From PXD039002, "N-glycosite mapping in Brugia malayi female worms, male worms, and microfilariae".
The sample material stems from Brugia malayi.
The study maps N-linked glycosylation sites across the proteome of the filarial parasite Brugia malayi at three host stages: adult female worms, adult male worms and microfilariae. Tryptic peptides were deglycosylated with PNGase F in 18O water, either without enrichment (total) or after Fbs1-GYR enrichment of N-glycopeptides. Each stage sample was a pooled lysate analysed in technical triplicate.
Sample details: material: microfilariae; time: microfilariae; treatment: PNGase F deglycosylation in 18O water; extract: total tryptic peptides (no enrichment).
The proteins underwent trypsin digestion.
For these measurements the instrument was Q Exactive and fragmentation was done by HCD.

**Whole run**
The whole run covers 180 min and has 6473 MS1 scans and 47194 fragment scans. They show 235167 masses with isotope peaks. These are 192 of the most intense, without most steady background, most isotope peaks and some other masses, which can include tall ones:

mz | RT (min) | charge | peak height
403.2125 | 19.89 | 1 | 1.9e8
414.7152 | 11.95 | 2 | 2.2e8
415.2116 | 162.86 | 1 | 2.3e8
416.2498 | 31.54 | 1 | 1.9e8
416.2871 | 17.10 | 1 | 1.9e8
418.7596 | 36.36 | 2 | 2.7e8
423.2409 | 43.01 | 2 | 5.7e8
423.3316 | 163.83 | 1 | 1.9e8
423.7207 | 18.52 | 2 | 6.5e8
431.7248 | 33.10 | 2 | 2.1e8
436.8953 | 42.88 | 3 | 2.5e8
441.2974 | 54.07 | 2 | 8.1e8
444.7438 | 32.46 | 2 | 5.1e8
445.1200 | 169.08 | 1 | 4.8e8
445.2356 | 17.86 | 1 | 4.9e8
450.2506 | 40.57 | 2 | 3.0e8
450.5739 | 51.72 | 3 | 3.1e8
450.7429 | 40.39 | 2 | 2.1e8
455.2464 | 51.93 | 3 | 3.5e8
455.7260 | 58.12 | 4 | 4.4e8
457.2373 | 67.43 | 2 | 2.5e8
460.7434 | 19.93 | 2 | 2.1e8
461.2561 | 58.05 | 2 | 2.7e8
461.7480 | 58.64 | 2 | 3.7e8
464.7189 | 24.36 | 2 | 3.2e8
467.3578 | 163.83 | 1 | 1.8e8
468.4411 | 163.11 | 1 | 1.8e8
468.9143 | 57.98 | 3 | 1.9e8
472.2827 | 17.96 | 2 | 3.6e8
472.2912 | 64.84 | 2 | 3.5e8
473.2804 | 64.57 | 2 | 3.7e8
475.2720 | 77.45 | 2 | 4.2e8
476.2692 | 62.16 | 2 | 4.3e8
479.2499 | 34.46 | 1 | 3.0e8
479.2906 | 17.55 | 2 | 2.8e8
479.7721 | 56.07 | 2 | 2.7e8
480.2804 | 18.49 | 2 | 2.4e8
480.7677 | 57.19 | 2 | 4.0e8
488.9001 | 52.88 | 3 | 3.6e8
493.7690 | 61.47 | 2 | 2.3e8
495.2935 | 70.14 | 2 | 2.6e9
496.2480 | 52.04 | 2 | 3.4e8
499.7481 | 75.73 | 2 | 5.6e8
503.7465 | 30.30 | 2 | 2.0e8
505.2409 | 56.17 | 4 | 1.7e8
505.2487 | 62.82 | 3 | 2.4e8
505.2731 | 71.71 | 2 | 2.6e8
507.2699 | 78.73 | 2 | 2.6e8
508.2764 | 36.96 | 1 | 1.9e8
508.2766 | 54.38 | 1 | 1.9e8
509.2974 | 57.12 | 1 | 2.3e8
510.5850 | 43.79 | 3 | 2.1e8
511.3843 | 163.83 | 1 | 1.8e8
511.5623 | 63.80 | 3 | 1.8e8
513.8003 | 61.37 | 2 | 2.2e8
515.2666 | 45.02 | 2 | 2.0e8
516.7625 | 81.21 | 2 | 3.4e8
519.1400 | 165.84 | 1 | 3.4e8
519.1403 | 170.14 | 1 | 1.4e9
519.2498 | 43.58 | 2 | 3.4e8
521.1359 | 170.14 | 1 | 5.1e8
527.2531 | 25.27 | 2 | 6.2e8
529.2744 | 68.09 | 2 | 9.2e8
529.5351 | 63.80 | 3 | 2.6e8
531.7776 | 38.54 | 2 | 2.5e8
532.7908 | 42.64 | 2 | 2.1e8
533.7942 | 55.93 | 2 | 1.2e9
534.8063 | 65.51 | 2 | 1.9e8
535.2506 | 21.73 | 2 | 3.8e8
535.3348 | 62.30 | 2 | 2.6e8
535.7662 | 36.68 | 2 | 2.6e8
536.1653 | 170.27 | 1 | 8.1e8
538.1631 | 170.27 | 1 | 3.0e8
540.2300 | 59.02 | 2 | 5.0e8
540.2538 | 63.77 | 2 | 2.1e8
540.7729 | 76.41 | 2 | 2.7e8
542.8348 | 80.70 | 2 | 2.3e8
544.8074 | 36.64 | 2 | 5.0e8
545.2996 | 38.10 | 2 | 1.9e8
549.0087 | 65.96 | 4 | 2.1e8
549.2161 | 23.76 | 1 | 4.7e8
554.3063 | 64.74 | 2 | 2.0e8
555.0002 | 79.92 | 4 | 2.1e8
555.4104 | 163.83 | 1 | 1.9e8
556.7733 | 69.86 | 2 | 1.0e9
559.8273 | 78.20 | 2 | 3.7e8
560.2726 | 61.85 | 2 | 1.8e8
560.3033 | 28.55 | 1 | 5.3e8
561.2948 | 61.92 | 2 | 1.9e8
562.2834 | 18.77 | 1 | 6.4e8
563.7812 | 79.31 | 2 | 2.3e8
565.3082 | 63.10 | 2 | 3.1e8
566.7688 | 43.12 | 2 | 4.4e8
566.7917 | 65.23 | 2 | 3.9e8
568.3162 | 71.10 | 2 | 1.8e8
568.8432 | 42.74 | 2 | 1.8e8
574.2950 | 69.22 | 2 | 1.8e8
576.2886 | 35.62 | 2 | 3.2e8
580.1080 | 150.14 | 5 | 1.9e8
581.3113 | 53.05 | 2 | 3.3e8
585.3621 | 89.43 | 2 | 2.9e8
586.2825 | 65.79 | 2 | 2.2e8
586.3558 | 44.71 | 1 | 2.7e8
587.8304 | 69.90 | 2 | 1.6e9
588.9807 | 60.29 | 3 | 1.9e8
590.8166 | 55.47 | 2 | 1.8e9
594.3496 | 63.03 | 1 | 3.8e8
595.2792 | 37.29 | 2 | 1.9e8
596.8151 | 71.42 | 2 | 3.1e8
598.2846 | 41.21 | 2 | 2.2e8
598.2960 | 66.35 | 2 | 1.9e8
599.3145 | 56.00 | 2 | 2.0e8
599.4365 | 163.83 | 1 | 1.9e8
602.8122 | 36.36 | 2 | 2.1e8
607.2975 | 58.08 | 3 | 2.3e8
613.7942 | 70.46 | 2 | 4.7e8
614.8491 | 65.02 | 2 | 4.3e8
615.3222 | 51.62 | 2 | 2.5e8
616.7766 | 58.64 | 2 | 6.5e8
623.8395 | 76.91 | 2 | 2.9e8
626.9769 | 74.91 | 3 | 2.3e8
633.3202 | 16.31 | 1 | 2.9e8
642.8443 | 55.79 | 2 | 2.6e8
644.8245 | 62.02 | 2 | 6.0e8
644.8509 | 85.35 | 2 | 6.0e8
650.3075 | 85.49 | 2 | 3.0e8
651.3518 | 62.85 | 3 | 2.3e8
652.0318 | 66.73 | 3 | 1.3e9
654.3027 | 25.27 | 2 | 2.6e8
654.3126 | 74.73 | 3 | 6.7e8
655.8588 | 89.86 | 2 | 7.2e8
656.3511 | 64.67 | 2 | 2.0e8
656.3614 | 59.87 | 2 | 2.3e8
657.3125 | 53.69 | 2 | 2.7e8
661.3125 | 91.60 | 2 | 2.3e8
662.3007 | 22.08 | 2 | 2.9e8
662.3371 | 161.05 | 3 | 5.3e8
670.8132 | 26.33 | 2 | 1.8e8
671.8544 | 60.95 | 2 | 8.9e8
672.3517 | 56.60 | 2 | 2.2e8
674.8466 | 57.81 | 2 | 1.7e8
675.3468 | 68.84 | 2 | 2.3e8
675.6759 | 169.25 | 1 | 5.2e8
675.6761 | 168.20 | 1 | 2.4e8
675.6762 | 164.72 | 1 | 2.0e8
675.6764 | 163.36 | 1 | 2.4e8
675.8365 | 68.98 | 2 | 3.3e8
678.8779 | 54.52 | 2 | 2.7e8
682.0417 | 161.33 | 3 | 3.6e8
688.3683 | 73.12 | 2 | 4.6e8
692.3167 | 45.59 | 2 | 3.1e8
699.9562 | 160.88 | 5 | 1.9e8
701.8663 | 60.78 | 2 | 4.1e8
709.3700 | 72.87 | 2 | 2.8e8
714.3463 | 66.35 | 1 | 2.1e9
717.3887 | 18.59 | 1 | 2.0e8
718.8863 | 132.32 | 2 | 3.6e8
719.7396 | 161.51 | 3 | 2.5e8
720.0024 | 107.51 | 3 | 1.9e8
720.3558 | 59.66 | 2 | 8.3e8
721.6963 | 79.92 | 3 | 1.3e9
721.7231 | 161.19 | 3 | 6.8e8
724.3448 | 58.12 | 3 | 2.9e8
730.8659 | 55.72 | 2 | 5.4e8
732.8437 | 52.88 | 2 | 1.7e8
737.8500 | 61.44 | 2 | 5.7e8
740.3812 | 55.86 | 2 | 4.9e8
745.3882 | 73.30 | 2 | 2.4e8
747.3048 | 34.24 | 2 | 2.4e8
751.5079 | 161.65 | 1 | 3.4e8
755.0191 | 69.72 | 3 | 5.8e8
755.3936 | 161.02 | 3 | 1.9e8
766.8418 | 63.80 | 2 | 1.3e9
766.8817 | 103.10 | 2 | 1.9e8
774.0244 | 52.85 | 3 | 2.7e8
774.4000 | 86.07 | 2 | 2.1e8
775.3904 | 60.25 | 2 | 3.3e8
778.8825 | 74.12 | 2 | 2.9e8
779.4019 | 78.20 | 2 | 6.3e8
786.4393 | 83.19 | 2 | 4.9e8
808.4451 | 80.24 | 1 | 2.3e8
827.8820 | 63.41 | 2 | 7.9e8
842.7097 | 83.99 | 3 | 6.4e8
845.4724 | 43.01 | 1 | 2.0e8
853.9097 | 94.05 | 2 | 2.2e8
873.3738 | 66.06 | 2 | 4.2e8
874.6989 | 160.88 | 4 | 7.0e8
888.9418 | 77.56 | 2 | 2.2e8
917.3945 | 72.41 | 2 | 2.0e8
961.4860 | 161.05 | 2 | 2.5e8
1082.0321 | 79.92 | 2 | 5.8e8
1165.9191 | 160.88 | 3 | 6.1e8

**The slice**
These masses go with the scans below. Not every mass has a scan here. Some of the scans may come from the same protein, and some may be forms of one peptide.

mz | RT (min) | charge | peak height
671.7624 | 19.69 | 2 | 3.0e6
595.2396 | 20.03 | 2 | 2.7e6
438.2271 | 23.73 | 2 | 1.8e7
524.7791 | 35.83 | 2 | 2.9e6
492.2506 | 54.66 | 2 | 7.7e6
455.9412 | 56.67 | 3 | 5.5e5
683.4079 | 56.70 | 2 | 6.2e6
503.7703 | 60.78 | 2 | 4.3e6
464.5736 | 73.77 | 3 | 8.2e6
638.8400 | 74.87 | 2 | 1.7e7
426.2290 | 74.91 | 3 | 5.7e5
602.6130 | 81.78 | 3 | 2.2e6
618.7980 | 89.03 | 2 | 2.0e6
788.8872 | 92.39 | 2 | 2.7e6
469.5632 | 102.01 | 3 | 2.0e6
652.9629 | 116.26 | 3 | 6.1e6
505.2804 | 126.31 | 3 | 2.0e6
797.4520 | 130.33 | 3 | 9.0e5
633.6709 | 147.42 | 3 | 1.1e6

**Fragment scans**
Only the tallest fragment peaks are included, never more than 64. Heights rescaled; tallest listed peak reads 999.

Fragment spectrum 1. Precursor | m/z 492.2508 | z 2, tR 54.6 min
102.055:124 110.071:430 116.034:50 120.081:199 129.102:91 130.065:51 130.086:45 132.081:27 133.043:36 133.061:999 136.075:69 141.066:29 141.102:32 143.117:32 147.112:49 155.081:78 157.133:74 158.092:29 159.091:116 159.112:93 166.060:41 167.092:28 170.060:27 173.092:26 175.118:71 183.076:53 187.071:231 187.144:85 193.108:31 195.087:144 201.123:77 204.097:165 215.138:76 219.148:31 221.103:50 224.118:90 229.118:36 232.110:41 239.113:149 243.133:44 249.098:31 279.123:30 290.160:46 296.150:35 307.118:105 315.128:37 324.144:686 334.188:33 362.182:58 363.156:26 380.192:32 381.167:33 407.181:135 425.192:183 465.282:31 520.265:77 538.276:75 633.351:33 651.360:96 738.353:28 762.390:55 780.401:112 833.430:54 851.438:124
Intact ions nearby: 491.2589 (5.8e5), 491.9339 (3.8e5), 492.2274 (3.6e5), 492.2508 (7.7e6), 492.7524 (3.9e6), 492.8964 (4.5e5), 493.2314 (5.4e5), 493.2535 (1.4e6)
First choice: WHTLIEAN [99%]
Protein: Small ribosomal subunit protein eS1 (Bma-rps-1, A8PJ38)
Assigned peaks:
133.061: y1+
204.097: y2+
324.144: b2+
425.192: b3+
538.276: b4+
651.360: b5+
780.401: b6+
851.438: b7+
116.034: y1-NH3+
187.071: y2-NH3+
315.128: y3-H2O+
407.181: b3-H2O+
520.265: b4-H2O+
633.351: b5-H2O+
762.390: b6-H2O+
833.430: b7-H2O+
296.150: a2+
187.144: TL-CO internal
215.138: TL internal
221.103: HT-H2O internal
239.113: HT internal
243.133: IE internal
465.282: HTLI internal
102.055: imm E
110.071: imm H
159.091: imm W

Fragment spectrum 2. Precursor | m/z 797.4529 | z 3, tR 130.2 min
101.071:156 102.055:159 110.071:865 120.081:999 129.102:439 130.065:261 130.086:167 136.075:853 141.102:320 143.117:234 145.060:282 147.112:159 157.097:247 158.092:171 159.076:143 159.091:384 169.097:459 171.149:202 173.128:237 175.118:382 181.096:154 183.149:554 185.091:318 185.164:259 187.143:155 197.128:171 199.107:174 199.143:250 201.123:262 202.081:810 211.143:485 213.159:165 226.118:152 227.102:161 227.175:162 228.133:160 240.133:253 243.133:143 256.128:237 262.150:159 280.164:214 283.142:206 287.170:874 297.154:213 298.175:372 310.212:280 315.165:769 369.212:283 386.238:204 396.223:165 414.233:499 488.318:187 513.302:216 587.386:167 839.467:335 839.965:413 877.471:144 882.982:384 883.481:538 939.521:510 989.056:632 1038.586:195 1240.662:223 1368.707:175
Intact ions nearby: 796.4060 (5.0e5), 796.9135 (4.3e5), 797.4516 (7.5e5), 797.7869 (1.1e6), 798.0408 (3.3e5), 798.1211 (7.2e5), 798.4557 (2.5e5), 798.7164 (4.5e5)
First choice: SGGLVVLSPLVQSSEHNVVLISR [99%]
Protein: Bm4648 (Bm4648, A0A0K0JFK6)
Assigned peaks:
175.118: y1+
262.150: y2+
488.318: y4+
587.386: y5+
1240.662: y11+
1368.707: y12+
839.467: y15++
882.982: y16++
939.521: y17++
989.056: y18++
1038.586: y19++
145.060: b2+
202.081: b3+
315.165: b4+
414.233: b5+
513.302: b6+
158.092: y1-NH3+
297.154: b4-H2O+
396.223: b5-H2O+
287.170: a4+
386.238: a5+
228.133: GGL internal
280.164: LSP-H2O internal
298.175: LSP internal
310.212: PLV internal
101.071: imm Q
102.055: imm E
110.071: imm H
839.965: y15++ iso1
883.481: y16++ iso1

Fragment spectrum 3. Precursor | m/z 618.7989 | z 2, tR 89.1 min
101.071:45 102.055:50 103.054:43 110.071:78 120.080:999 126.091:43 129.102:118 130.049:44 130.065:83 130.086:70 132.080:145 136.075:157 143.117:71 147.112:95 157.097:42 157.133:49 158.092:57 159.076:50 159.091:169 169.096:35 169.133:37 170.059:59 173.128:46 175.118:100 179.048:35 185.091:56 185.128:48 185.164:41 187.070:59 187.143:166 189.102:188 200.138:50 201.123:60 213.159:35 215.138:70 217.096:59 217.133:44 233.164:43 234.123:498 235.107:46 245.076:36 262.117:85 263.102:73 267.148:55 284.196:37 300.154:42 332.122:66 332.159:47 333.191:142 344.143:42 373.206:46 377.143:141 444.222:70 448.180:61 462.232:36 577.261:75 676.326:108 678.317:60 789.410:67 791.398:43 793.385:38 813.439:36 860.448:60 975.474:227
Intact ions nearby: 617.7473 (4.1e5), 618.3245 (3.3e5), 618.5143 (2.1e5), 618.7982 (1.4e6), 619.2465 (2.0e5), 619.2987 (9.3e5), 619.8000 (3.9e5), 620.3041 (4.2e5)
First choice: unassigned

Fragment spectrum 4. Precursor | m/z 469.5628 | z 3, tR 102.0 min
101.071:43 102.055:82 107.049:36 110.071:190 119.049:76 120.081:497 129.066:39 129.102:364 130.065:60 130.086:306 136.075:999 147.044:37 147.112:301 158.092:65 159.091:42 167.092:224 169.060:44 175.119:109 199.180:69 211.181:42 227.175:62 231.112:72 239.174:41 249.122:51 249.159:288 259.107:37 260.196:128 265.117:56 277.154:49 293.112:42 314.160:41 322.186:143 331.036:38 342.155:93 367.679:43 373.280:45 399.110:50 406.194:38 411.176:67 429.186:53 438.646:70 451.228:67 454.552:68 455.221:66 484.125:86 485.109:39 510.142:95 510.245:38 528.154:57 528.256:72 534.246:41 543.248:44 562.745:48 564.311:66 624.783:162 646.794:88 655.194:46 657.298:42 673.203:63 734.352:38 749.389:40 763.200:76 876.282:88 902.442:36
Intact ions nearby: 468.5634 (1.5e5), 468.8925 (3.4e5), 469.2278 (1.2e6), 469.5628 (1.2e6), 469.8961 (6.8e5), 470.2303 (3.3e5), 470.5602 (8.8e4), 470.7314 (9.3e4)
First choice: unassigned

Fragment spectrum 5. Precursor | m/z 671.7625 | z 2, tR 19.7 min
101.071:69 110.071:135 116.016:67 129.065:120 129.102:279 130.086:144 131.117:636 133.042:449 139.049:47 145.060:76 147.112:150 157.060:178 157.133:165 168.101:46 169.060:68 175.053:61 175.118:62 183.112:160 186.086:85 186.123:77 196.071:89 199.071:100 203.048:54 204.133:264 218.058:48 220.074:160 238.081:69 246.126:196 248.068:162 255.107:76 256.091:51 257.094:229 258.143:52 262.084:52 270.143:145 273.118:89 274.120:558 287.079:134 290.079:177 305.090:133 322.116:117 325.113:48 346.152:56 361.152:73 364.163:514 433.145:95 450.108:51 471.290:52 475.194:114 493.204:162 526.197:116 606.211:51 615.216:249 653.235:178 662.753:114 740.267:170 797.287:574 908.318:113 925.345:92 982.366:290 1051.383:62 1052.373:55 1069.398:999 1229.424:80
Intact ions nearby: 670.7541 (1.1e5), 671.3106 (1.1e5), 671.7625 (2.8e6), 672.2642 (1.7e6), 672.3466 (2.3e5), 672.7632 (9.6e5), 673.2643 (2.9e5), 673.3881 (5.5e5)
First choice: IC(cam)SGQGSC(cam)EC(cam)GK [99%]
Protein: EGF-like domain containing protein (Bm1972, A0A4E9EYU9)
Assigned peaks:
147.112: y1+
204.133: y2+
364.163: y3+
493.204: y4+
653.235: y5+
740.267: y6+
797.287: y7+
925.345: y8+
982.366: y9+
1069.398: y10+
1229.424: y11+
615.216: y11++
274.120: b2+
361.152: b3+
129.102: y1-H2O+
130.086: y1-NH3+
186.123: y2-H2O+
346.152: y3-H2O+
475.194: y4-H2O+
908.318: y8-NH3+
1051.383: y10-H2O+
1052.373: y10-NH3+
526.197: y10-H2O++
606.211: y11-H2O++
246.126: a2+
662.753: parent-H2O++
145.060: SG internal
186.086: GQ internal
218.058: C(cam)G internal
220.074: C(cam)S-CO internal
248.068: C(cam)S internal
255.107: SGQ-H2O internal
262.084: C(cam)E-CO internal
273.118: SGQ internal
287.079: C(cam)SG-H2O internal
290.079: C(cam)E internal
305.090: C(cam)SG internal
433.145: C(cam)SGQ internal
450.108: C(cam)EC(cam) internal
101.071: imm Q
133.042: imm C(cam)

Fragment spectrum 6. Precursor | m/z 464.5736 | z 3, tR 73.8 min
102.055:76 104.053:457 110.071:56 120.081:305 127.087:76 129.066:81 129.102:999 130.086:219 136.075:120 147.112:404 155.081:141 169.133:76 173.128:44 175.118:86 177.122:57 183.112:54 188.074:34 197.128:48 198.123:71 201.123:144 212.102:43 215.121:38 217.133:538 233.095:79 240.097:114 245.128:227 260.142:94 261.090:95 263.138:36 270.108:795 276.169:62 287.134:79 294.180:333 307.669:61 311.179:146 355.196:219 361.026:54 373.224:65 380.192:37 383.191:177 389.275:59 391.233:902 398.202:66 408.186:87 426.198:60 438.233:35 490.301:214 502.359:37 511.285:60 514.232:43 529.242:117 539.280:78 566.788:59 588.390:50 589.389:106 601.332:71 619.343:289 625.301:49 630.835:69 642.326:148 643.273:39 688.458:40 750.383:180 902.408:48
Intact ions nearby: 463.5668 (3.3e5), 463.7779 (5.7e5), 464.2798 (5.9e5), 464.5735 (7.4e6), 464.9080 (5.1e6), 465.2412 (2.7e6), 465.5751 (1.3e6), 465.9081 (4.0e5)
First choice: MKPGDIMEVPFK [99%]
Protein: EGF-like domain containing protein (Bm1972, A0A4E9EYU9)
Assigned peaks:
147.112: y1+
294.180: y2+
391.233: y3+
490.301: y4+
619.343: y5+
750.383: y6+
566.788: y10++
630.835: y11++
260.142: b2+
529.242: b5+
642.326: b6+
902.408: b8+
129.102: y1-H2O+
130.086: y1-NH3+
276.169: y2-H2O+
373.224: y3-H2O+
601.332: y5-H2O+
625.301: b6-NH3+
127.087: PG-CO internal
155.081: PG internal
169.133: VP-CO internal
197.128: VP internal
217.133: PF-CO internal
233.095: ME-CO internal
245.128: PF internal
261.090: ME internal
270.108: PGD internal
383.191: PGDI internal
398.202: KPGD internal
514.232: PGDIM internal
643.273: PGDIME internal
102.055: imm E
104.053: imm M
120.081: imm F

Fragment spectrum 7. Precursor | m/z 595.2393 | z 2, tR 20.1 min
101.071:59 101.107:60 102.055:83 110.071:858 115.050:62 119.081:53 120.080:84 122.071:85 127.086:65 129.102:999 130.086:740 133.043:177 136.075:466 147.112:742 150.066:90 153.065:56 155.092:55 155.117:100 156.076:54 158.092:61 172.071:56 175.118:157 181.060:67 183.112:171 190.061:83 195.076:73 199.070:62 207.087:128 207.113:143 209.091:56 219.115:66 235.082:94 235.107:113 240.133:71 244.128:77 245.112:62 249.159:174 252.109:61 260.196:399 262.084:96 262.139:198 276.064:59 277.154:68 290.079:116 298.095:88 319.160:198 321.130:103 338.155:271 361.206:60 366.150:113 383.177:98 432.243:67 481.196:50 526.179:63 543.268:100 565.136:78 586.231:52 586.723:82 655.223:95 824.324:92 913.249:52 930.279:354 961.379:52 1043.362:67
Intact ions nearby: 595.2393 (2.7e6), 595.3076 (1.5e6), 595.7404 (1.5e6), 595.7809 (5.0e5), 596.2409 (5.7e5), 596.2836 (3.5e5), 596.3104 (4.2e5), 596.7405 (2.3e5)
First choice: GGNHC(cam)EC(cam)DLK [99%]
Protein: EGF-like domain containing protein (Bm1972, A0A4E9EYU9)
Assigned peaks:
147.112: y1+
260.196: y2+
824.324: y6+
961.379: y7+
481.196: y7++
115.050: b2+
366.150: b4+
526.179: b5+
655.223: b6+
930.279: b8+
1043.362: b9+
129.102: y1-H2O+
130.086: y1-NH3+
913.249: b8-NH3+
338.155: a4+
586.231: parent-H2O++
586.723: parent-NH3++
565.136: C(cam)EC(cam)D internal
101.107: imm K
102.055: imm E
110.071: imm H
133.043: imm C(cam)

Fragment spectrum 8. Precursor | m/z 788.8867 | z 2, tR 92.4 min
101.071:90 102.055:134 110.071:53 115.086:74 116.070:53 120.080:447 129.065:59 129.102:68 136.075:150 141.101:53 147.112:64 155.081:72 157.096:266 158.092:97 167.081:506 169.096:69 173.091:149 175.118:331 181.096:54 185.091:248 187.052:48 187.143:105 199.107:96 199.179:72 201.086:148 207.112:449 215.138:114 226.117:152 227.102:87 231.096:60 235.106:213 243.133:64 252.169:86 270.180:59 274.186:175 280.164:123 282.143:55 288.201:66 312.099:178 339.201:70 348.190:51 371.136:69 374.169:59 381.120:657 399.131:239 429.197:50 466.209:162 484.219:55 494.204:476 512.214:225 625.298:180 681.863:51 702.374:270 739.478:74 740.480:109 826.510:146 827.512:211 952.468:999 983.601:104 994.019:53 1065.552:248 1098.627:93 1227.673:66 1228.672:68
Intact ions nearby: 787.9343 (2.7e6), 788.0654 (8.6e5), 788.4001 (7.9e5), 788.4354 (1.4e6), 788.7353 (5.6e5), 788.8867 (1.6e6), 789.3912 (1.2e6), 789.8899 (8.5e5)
First choice: C(pyrocam)APSLIYSPTTEVR [75%]
Protein: EGF-like domain containing protein (Bm1972, A0A4E9EYU9), if the peptide is right
Assigned peaks:
175.118: y1+
274.186: y2+
702.374: y6+
952.468: y8+
1065.552: y9+
681.863: y12++
312.099: b3+
399.131: b4+
512.214: b5+
625.298: b6+
158.092: y1-NH3+
381.120: b4-H2O+
494.204: b5-H2O+
187.052: a2+
371.136: a4+
484.219: a5+
141.101: AP-CO internal
157.096: PS-CO internal
167.081: PS-H2O internal
169.096: AP internal
181.096: PT-H2O internal
185.091: PS internal
199.107: PT internal
231.096: TE internal
429.197: PTTE internal
102.055: imm E
136.075: imm Y

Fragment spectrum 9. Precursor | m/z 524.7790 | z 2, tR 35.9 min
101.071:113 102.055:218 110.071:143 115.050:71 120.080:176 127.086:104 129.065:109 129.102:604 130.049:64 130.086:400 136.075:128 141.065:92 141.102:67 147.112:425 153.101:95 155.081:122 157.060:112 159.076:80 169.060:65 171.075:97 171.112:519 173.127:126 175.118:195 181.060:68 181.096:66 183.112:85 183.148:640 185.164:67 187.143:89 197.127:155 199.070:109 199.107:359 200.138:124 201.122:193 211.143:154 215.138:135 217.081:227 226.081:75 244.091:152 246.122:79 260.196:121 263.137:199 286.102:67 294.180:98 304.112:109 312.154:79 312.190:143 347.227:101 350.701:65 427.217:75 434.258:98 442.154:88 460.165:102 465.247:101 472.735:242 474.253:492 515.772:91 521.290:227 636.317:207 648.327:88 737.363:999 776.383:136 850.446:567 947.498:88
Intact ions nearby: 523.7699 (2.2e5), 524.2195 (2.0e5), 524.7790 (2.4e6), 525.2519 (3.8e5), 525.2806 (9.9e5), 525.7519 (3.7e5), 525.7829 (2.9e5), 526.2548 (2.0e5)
First choice: TPITDSSSIK [99%]
Protein: BMA-NPP-9, isoform f (Bma-npp-9, A0A1I9G0Y7)
Assigned peaks:
147.112: y1+
260.196: y2+
347.227: y3+
434.258: y4+
521.290: y5+
636.317: y6+
737.363: y7+
850.446: y8+
947.498: y9+
474.253: y9++
199.107: b2+
312.190: b3+
129.102: y1-H2O+
130.086: y1-NH3+
465.247: y9-H2O++
181.096: b2-H2O+
294.180: b3-H2O+
171.112: a2+
515.772: parent-H2O++
173.127: SI-CO internal
183.112: SI-H2O internal
183.148: PI-CO internal
187.143: IT-CO internal
197.127: IT-H2O internal
199.070: TD-H2O internal
201.122: SI internal
211.143: PI internal
215.138: IT internal
217.081: TD internal
286.102: TDS-H2O internal
304.112: TDS internal
427.217: PITD internal

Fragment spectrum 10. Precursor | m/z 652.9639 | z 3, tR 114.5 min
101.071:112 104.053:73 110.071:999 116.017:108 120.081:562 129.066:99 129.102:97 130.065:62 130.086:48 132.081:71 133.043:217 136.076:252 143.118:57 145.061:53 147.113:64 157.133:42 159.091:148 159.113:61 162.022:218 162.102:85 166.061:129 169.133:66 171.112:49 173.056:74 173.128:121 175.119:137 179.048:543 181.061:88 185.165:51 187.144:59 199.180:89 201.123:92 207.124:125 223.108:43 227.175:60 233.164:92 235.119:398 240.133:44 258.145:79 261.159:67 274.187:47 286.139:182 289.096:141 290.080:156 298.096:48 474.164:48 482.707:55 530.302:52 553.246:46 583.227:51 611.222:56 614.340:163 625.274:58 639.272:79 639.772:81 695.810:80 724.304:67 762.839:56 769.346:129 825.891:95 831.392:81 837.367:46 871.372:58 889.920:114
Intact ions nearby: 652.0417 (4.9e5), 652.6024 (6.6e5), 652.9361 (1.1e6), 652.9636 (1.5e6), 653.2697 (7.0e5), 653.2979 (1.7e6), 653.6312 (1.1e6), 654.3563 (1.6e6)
First choice: no confident match

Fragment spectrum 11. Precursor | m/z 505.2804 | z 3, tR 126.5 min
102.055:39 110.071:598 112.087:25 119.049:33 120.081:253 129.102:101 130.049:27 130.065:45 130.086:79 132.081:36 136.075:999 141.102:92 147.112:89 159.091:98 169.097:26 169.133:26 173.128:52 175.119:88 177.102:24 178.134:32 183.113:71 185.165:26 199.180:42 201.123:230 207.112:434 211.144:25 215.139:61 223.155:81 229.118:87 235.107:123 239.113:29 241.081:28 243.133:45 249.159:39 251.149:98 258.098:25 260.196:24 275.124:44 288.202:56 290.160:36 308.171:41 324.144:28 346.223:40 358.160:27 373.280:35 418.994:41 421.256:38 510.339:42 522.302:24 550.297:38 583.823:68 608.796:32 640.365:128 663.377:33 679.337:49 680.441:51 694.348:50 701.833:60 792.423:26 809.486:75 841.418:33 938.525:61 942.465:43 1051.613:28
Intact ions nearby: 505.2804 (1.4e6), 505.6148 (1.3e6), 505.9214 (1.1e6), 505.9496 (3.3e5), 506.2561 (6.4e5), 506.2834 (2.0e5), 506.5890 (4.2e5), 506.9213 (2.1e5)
First choice: AYLDLEEGIHLLK [99%]
Protein: BMA-NPP-9, isoform f (Bma-npp-9, A0A1I9G0Y7)
Assigned peaks:
147.112: y1+
260.196: y2+
373.280: y3+
510.339: y4+
680.441: y6+
809.486: y7+
938.525: y8+
1051.613: y9+
583.823: y10++
640.365: y11++
235.107: b2+
129.102: y1-H2O+
130.086: y1-NH3+
207.112: a2+
201.123: LD-CO internal
215.139: LE-CO internal
223.155: IH-CO internal
229.118: LD internal
243.133: LE internal
251.149: IH internal
308.171: GIH internal
358.160: DLE internal
421.256: GIHL internal
102.055: imm E
110.071: imm H
136.075: imm Y

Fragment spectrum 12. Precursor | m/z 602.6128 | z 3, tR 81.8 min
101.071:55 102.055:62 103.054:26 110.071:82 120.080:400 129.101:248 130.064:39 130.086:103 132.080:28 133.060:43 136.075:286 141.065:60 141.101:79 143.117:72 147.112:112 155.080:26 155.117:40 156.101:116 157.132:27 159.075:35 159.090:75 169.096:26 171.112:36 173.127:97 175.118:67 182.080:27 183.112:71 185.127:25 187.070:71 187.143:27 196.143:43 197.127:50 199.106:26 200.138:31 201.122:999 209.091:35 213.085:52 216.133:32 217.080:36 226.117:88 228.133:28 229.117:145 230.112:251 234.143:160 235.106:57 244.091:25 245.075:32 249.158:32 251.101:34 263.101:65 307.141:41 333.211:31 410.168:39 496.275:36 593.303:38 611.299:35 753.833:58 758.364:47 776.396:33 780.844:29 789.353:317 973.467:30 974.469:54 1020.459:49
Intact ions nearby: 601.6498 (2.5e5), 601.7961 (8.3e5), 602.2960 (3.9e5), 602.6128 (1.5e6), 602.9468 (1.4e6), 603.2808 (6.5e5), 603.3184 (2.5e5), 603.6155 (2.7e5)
First choice: DIADENKDFFDYVSK [99%]
Protein: BMA-PHO-14 (bma-pho-14, A0A0H5RZI7)
Assigned peaks:
147.112: y1+
234.143: y2+
333.211: y3+
496.275: y4+
611.299: y5+
758.364: y6+
1020.459: y8+
753.833: y12++
789.353: y13++
229.117: b2+
129.101: y1-H2O+
130.086: y1-NH3+
216.133: y2-H2O+
780.844: y13-NH3++
201.122: a2+
157.132: IA-CO internal
159.075: AD-CO internal
185.127: IA internal
187.070: AD internal
217.080: DE-CO internal
235.106: DF-CO internal
244.091: EN internal
245.075: DE internal
263.101: DF internal
410.168: DFF internal
102.055: imm E
120.080: imm F
136.075: imm Y

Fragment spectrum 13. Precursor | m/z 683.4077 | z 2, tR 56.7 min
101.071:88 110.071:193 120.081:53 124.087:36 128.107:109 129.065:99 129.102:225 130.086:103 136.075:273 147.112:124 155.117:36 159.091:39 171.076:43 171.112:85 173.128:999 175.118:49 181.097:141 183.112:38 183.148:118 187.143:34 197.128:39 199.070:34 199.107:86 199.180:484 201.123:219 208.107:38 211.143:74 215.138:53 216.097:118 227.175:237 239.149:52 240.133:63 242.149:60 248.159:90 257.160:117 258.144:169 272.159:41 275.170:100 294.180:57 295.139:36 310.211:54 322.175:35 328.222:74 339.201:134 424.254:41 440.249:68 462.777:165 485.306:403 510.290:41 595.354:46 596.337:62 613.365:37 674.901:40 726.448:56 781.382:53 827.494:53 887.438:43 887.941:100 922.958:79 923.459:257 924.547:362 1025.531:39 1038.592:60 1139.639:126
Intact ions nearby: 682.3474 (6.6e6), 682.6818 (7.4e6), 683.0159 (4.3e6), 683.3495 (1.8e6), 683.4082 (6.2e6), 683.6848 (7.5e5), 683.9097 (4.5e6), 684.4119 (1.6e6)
First choice: IITNPTLQPIQK [99%]
Protein: Uncharacterized protein (Bm10265, A0A4E9F9S3)
Assigned peaks:
147.112: y1+
275.170: y2+
485.306: y4+
613.365: y5+
726.448: y6+
827.494: y7+
924.547: y8+
462.777: y8++
1038.592: y9+
1139.639: y10+
227.175: b2+
328.222: b3+
129.102: y1-H2O+
130.086: y1-NH3+
257.160: y2-H2O+
258.144: y2-NH3+
596.337: y5-NH3+
310.211: b3-H2O+
424.254: b4-H2O+
199.180: a2+
339.201: LQP internal
440.249: PTLQ internal
101.071: imm Q

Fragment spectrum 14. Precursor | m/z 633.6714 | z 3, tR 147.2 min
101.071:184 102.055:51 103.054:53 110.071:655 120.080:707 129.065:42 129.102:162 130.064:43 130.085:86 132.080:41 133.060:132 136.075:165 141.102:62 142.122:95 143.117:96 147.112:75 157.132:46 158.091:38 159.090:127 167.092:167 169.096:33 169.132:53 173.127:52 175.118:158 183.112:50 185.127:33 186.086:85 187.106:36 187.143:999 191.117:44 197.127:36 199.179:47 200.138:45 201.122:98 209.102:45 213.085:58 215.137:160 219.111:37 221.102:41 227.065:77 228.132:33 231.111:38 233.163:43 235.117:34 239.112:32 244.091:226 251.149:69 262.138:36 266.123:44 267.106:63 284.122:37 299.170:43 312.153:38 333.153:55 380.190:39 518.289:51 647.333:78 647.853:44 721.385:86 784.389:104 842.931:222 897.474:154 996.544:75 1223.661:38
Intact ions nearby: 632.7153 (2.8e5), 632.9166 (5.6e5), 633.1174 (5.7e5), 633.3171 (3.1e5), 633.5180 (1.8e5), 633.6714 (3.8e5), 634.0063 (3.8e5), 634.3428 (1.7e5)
First choice: TIDQFANLVLHETLER [99%]
Protein: U6 snRNA-associated Sm-like protein LSm1 (bma-lsm-1, A0A0K0IZH4)
Assigned peaks:
175.118: y1+
518.289: y4+
647.333: y5+
784.389: y6+
897.474: y7+
996.544: y8+
1223.661: y10+
647.853: y11++
721.385: y12++
842.931: y14++
215.137: b2+
158.091: y1-NH3+
197.127: b2-H2O+
312.153: b3-H2O+
187.143: a2+
186.086: AN internal
191.117: FA-CO internal
200.138: NL-CO internal
219.111: FA internal
228.132: NL internal
239.112: HE-CO internal
244.091: DQ internal
251.149: LH internal
267.106: HE internal
299.170: ANL internal
333.153: FAN internal
380.190: LHE internal
101.071: imm Q
102.055: imm E
110.071: imm H
120.080: imm F

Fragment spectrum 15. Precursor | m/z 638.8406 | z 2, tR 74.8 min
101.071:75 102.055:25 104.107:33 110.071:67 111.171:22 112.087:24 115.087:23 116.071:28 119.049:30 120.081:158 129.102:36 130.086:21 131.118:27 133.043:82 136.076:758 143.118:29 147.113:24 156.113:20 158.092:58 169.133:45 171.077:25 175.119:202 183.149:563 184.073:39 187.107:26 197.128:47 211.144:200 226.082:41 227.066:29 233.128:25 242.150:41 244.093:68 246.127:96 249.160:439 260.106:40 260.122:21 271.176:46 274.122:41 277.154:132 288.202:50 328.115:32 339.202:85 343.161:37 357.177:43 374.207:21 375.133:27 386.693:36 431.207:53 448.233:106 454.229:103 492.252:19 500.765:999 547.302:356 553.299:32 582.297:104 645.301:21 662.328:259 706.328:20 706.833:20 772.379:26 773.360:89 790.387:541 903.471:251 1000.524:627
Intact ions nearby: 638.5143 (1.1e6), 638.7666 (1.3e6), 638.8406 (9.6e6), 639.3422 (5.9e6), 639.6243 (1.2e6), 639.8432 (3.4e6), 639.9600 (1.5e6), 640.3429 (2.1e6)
First choice: IYPLQDVC(cam)IR [99%]
Protein: Small ribosomal subunit protein eS1 (Bma-rps-1, A8PJ38)
Assigned peaks:
175.119: y1+
288.202: y2+
448.233: y3+
547.302: y4+
662.328: y5+
790.387: y6+
903.471: y7+
1000.524: y8+
500.765: y8++
582.297: y9++
277.154: b2+
374.207: b3+
158.092: y1-NH3+
271.176: y2-NH3+
431.207: y3-NH3+
645.301: y5-NH3+
772.379: y6-H2O+
773.360: y6-NH3+
386.693: y6-H2O++
492.252: y8-NH3++
249.160: a2+
183.149: PL-CO internal
211.144: PL internal
242.150: LQ internal
244.093: QD internal
246.127: C(cam)I-CO internal
260.106: VC(cam) internal
274.122: C(cam)I internal
339.202: PLQ internal
343.161: QDV internal
357.177: LQD internal
375.133: DVC(cam) internal
454.229: PLQD internal
553.299: PLQDV internal
101.071: imm Q
112.087: imm R-NH3
133.043: imm C(cam)
136.076: imm Y

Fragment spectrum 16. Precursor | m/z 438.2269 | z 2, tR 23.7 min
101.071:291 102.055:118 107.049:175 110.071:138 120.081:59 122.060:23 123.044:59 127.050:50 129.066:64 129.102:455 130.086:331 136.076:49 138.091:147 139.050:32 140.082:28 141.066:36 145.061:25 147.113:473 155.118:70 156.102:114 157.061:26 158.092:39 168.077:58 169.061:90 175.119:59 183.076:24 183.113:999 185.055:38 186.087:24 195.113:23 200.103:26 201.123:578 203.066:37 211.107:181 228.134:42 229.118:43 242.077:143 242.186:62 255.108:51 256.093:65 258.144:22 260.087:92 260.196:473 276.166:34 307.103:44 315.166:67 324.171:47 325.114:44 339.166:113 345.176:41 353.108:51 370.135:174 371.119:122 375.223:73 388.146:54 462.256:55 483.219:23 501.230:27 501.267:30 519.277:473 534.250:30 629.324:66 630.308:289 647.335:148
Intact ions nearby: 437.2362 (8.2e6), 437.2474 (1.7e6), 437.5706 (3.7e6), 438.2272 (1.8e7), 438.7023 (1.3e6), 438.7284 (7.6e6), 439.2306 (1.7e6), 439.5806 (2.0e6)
First choice: EVQGSDLK [99%]
Protein: Small ribosomal subunit protein eS1 (Bma-rps-1, A8PJ38)
Assigned peaks:
147.113: y1+
260.196: y2+
375.223: y3+
462.256: y4+
519.277: y5+
647.335: y6+
324.171: y6++
229.118: b2+
501.230: b5+
129.102: y1-H2O+
130.086: y1-NH3+
242.186: y2-H2O+
501.267: y5-H2O+
629.324: y6-H2O+
630.308: y6-NH3+
315.166: y6-H2O++
211.107: b2-H2O+
339.166: b3-H2O+
483.219: b5-H2O+
102.055: a1+
201.123: a2+
127.050: GS-H2O internal
145.061: GS internal
158.092: QG-CO internal
185.055: SD-H2O internal
186.087: QG internal
203.066: SD internal
228.134: VQ internal
242.077: GSD-H2O internal
260.087: GSD internal
388.146: QGSD internal
101.071: imm Q

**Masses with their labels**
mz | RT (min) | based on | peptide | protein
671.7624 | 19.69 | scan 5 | IC(cam)SGQGSC(cam)EC(cam)GK | EGF-like domain containing protein (A0A4E9EYU9)
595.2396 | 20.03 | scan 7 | GGNHC(cam)EC(cam)DLK | EGF-like domain containing protein (A0A4E9EYU9)
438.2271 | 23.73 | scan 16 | EVQGSDLK | Bma-rps-1
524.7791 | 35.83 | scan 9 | TPITDSSSIK | Bma-npp-9
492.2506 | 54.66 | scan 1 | WHTLIEAN | Bma-rps-1
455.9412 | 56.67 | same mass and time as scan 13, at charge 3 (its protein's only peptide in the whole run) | IITNPTLQPIQK | Uncharacterized protein (A0A4E9F9S3) (rests on one peptide)
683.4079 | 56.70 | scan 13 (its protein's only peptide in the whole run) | IITNPTLQPIQK | Uncharacterized protein (A0A4E9F9S3) (rests on one peptide)
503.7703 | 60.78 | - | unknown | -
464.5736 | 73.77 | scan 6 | MKPGDIMEVPFK | EGF-like domain containing protein (A0A4E9EYU9)
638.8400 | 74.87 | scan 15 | IYPLQDVC(cam)IR | Bma-rps-1
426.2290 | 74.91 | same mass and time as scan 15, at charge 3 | IYPLQDVC(cam)IR | Bma-rps-1
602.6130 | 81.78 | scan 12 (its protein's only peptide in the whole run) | DIADENKDFFDYVSK | bma-pho-14 (rests on one peptide)
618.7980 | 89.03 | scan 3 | unknown | -
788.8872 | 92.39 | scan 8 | C(pyrocam)APSLIYSPTTEVR (uncertain) | EGF-like domain containing protein (A0A4E9EYU9), if the peptide is right
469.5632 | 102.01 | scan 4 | unknown | -
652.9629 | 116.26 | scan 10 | unknown | -
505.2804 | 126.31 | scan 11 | AYLDLEEGIHLLK | Bma-npp-9
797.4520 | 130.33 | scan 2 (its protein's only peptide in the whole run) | SGGLVVLSPLVQSSEHNVVLISR | Bm4648 (A0A0K0JFK6) (rests on one peptide)
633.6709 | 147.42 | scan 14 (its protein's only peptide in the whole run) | TIDQFANLVLHETLER | bma-lsm-1 (rests on one peptide)

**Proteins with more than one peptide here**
- Scans 1, 15 and 16: 3 peptides of Small ribosomal subunit protein eS1 (Bma-rps-1, A8PJ38). These scans cover residues 114-121, 172-179 and 201-210 of its 257 residues.
- Scans 5, 6 and 7: 3 peptides of EGF-like domain containing protein (Bm1972, A0A4E9EYU9). These scans cover residues 114-125, 250-259 and 357-368 of its 516 residues. Scan 8 may belong here too.
- Scans 9 and 11: 2 peptides of BMA-NPP-9, isoform f (Bma-npp-9, A0A1I9G0Y7). These scans cover residues 957-966 and 1194-1206 of its 1212 residues.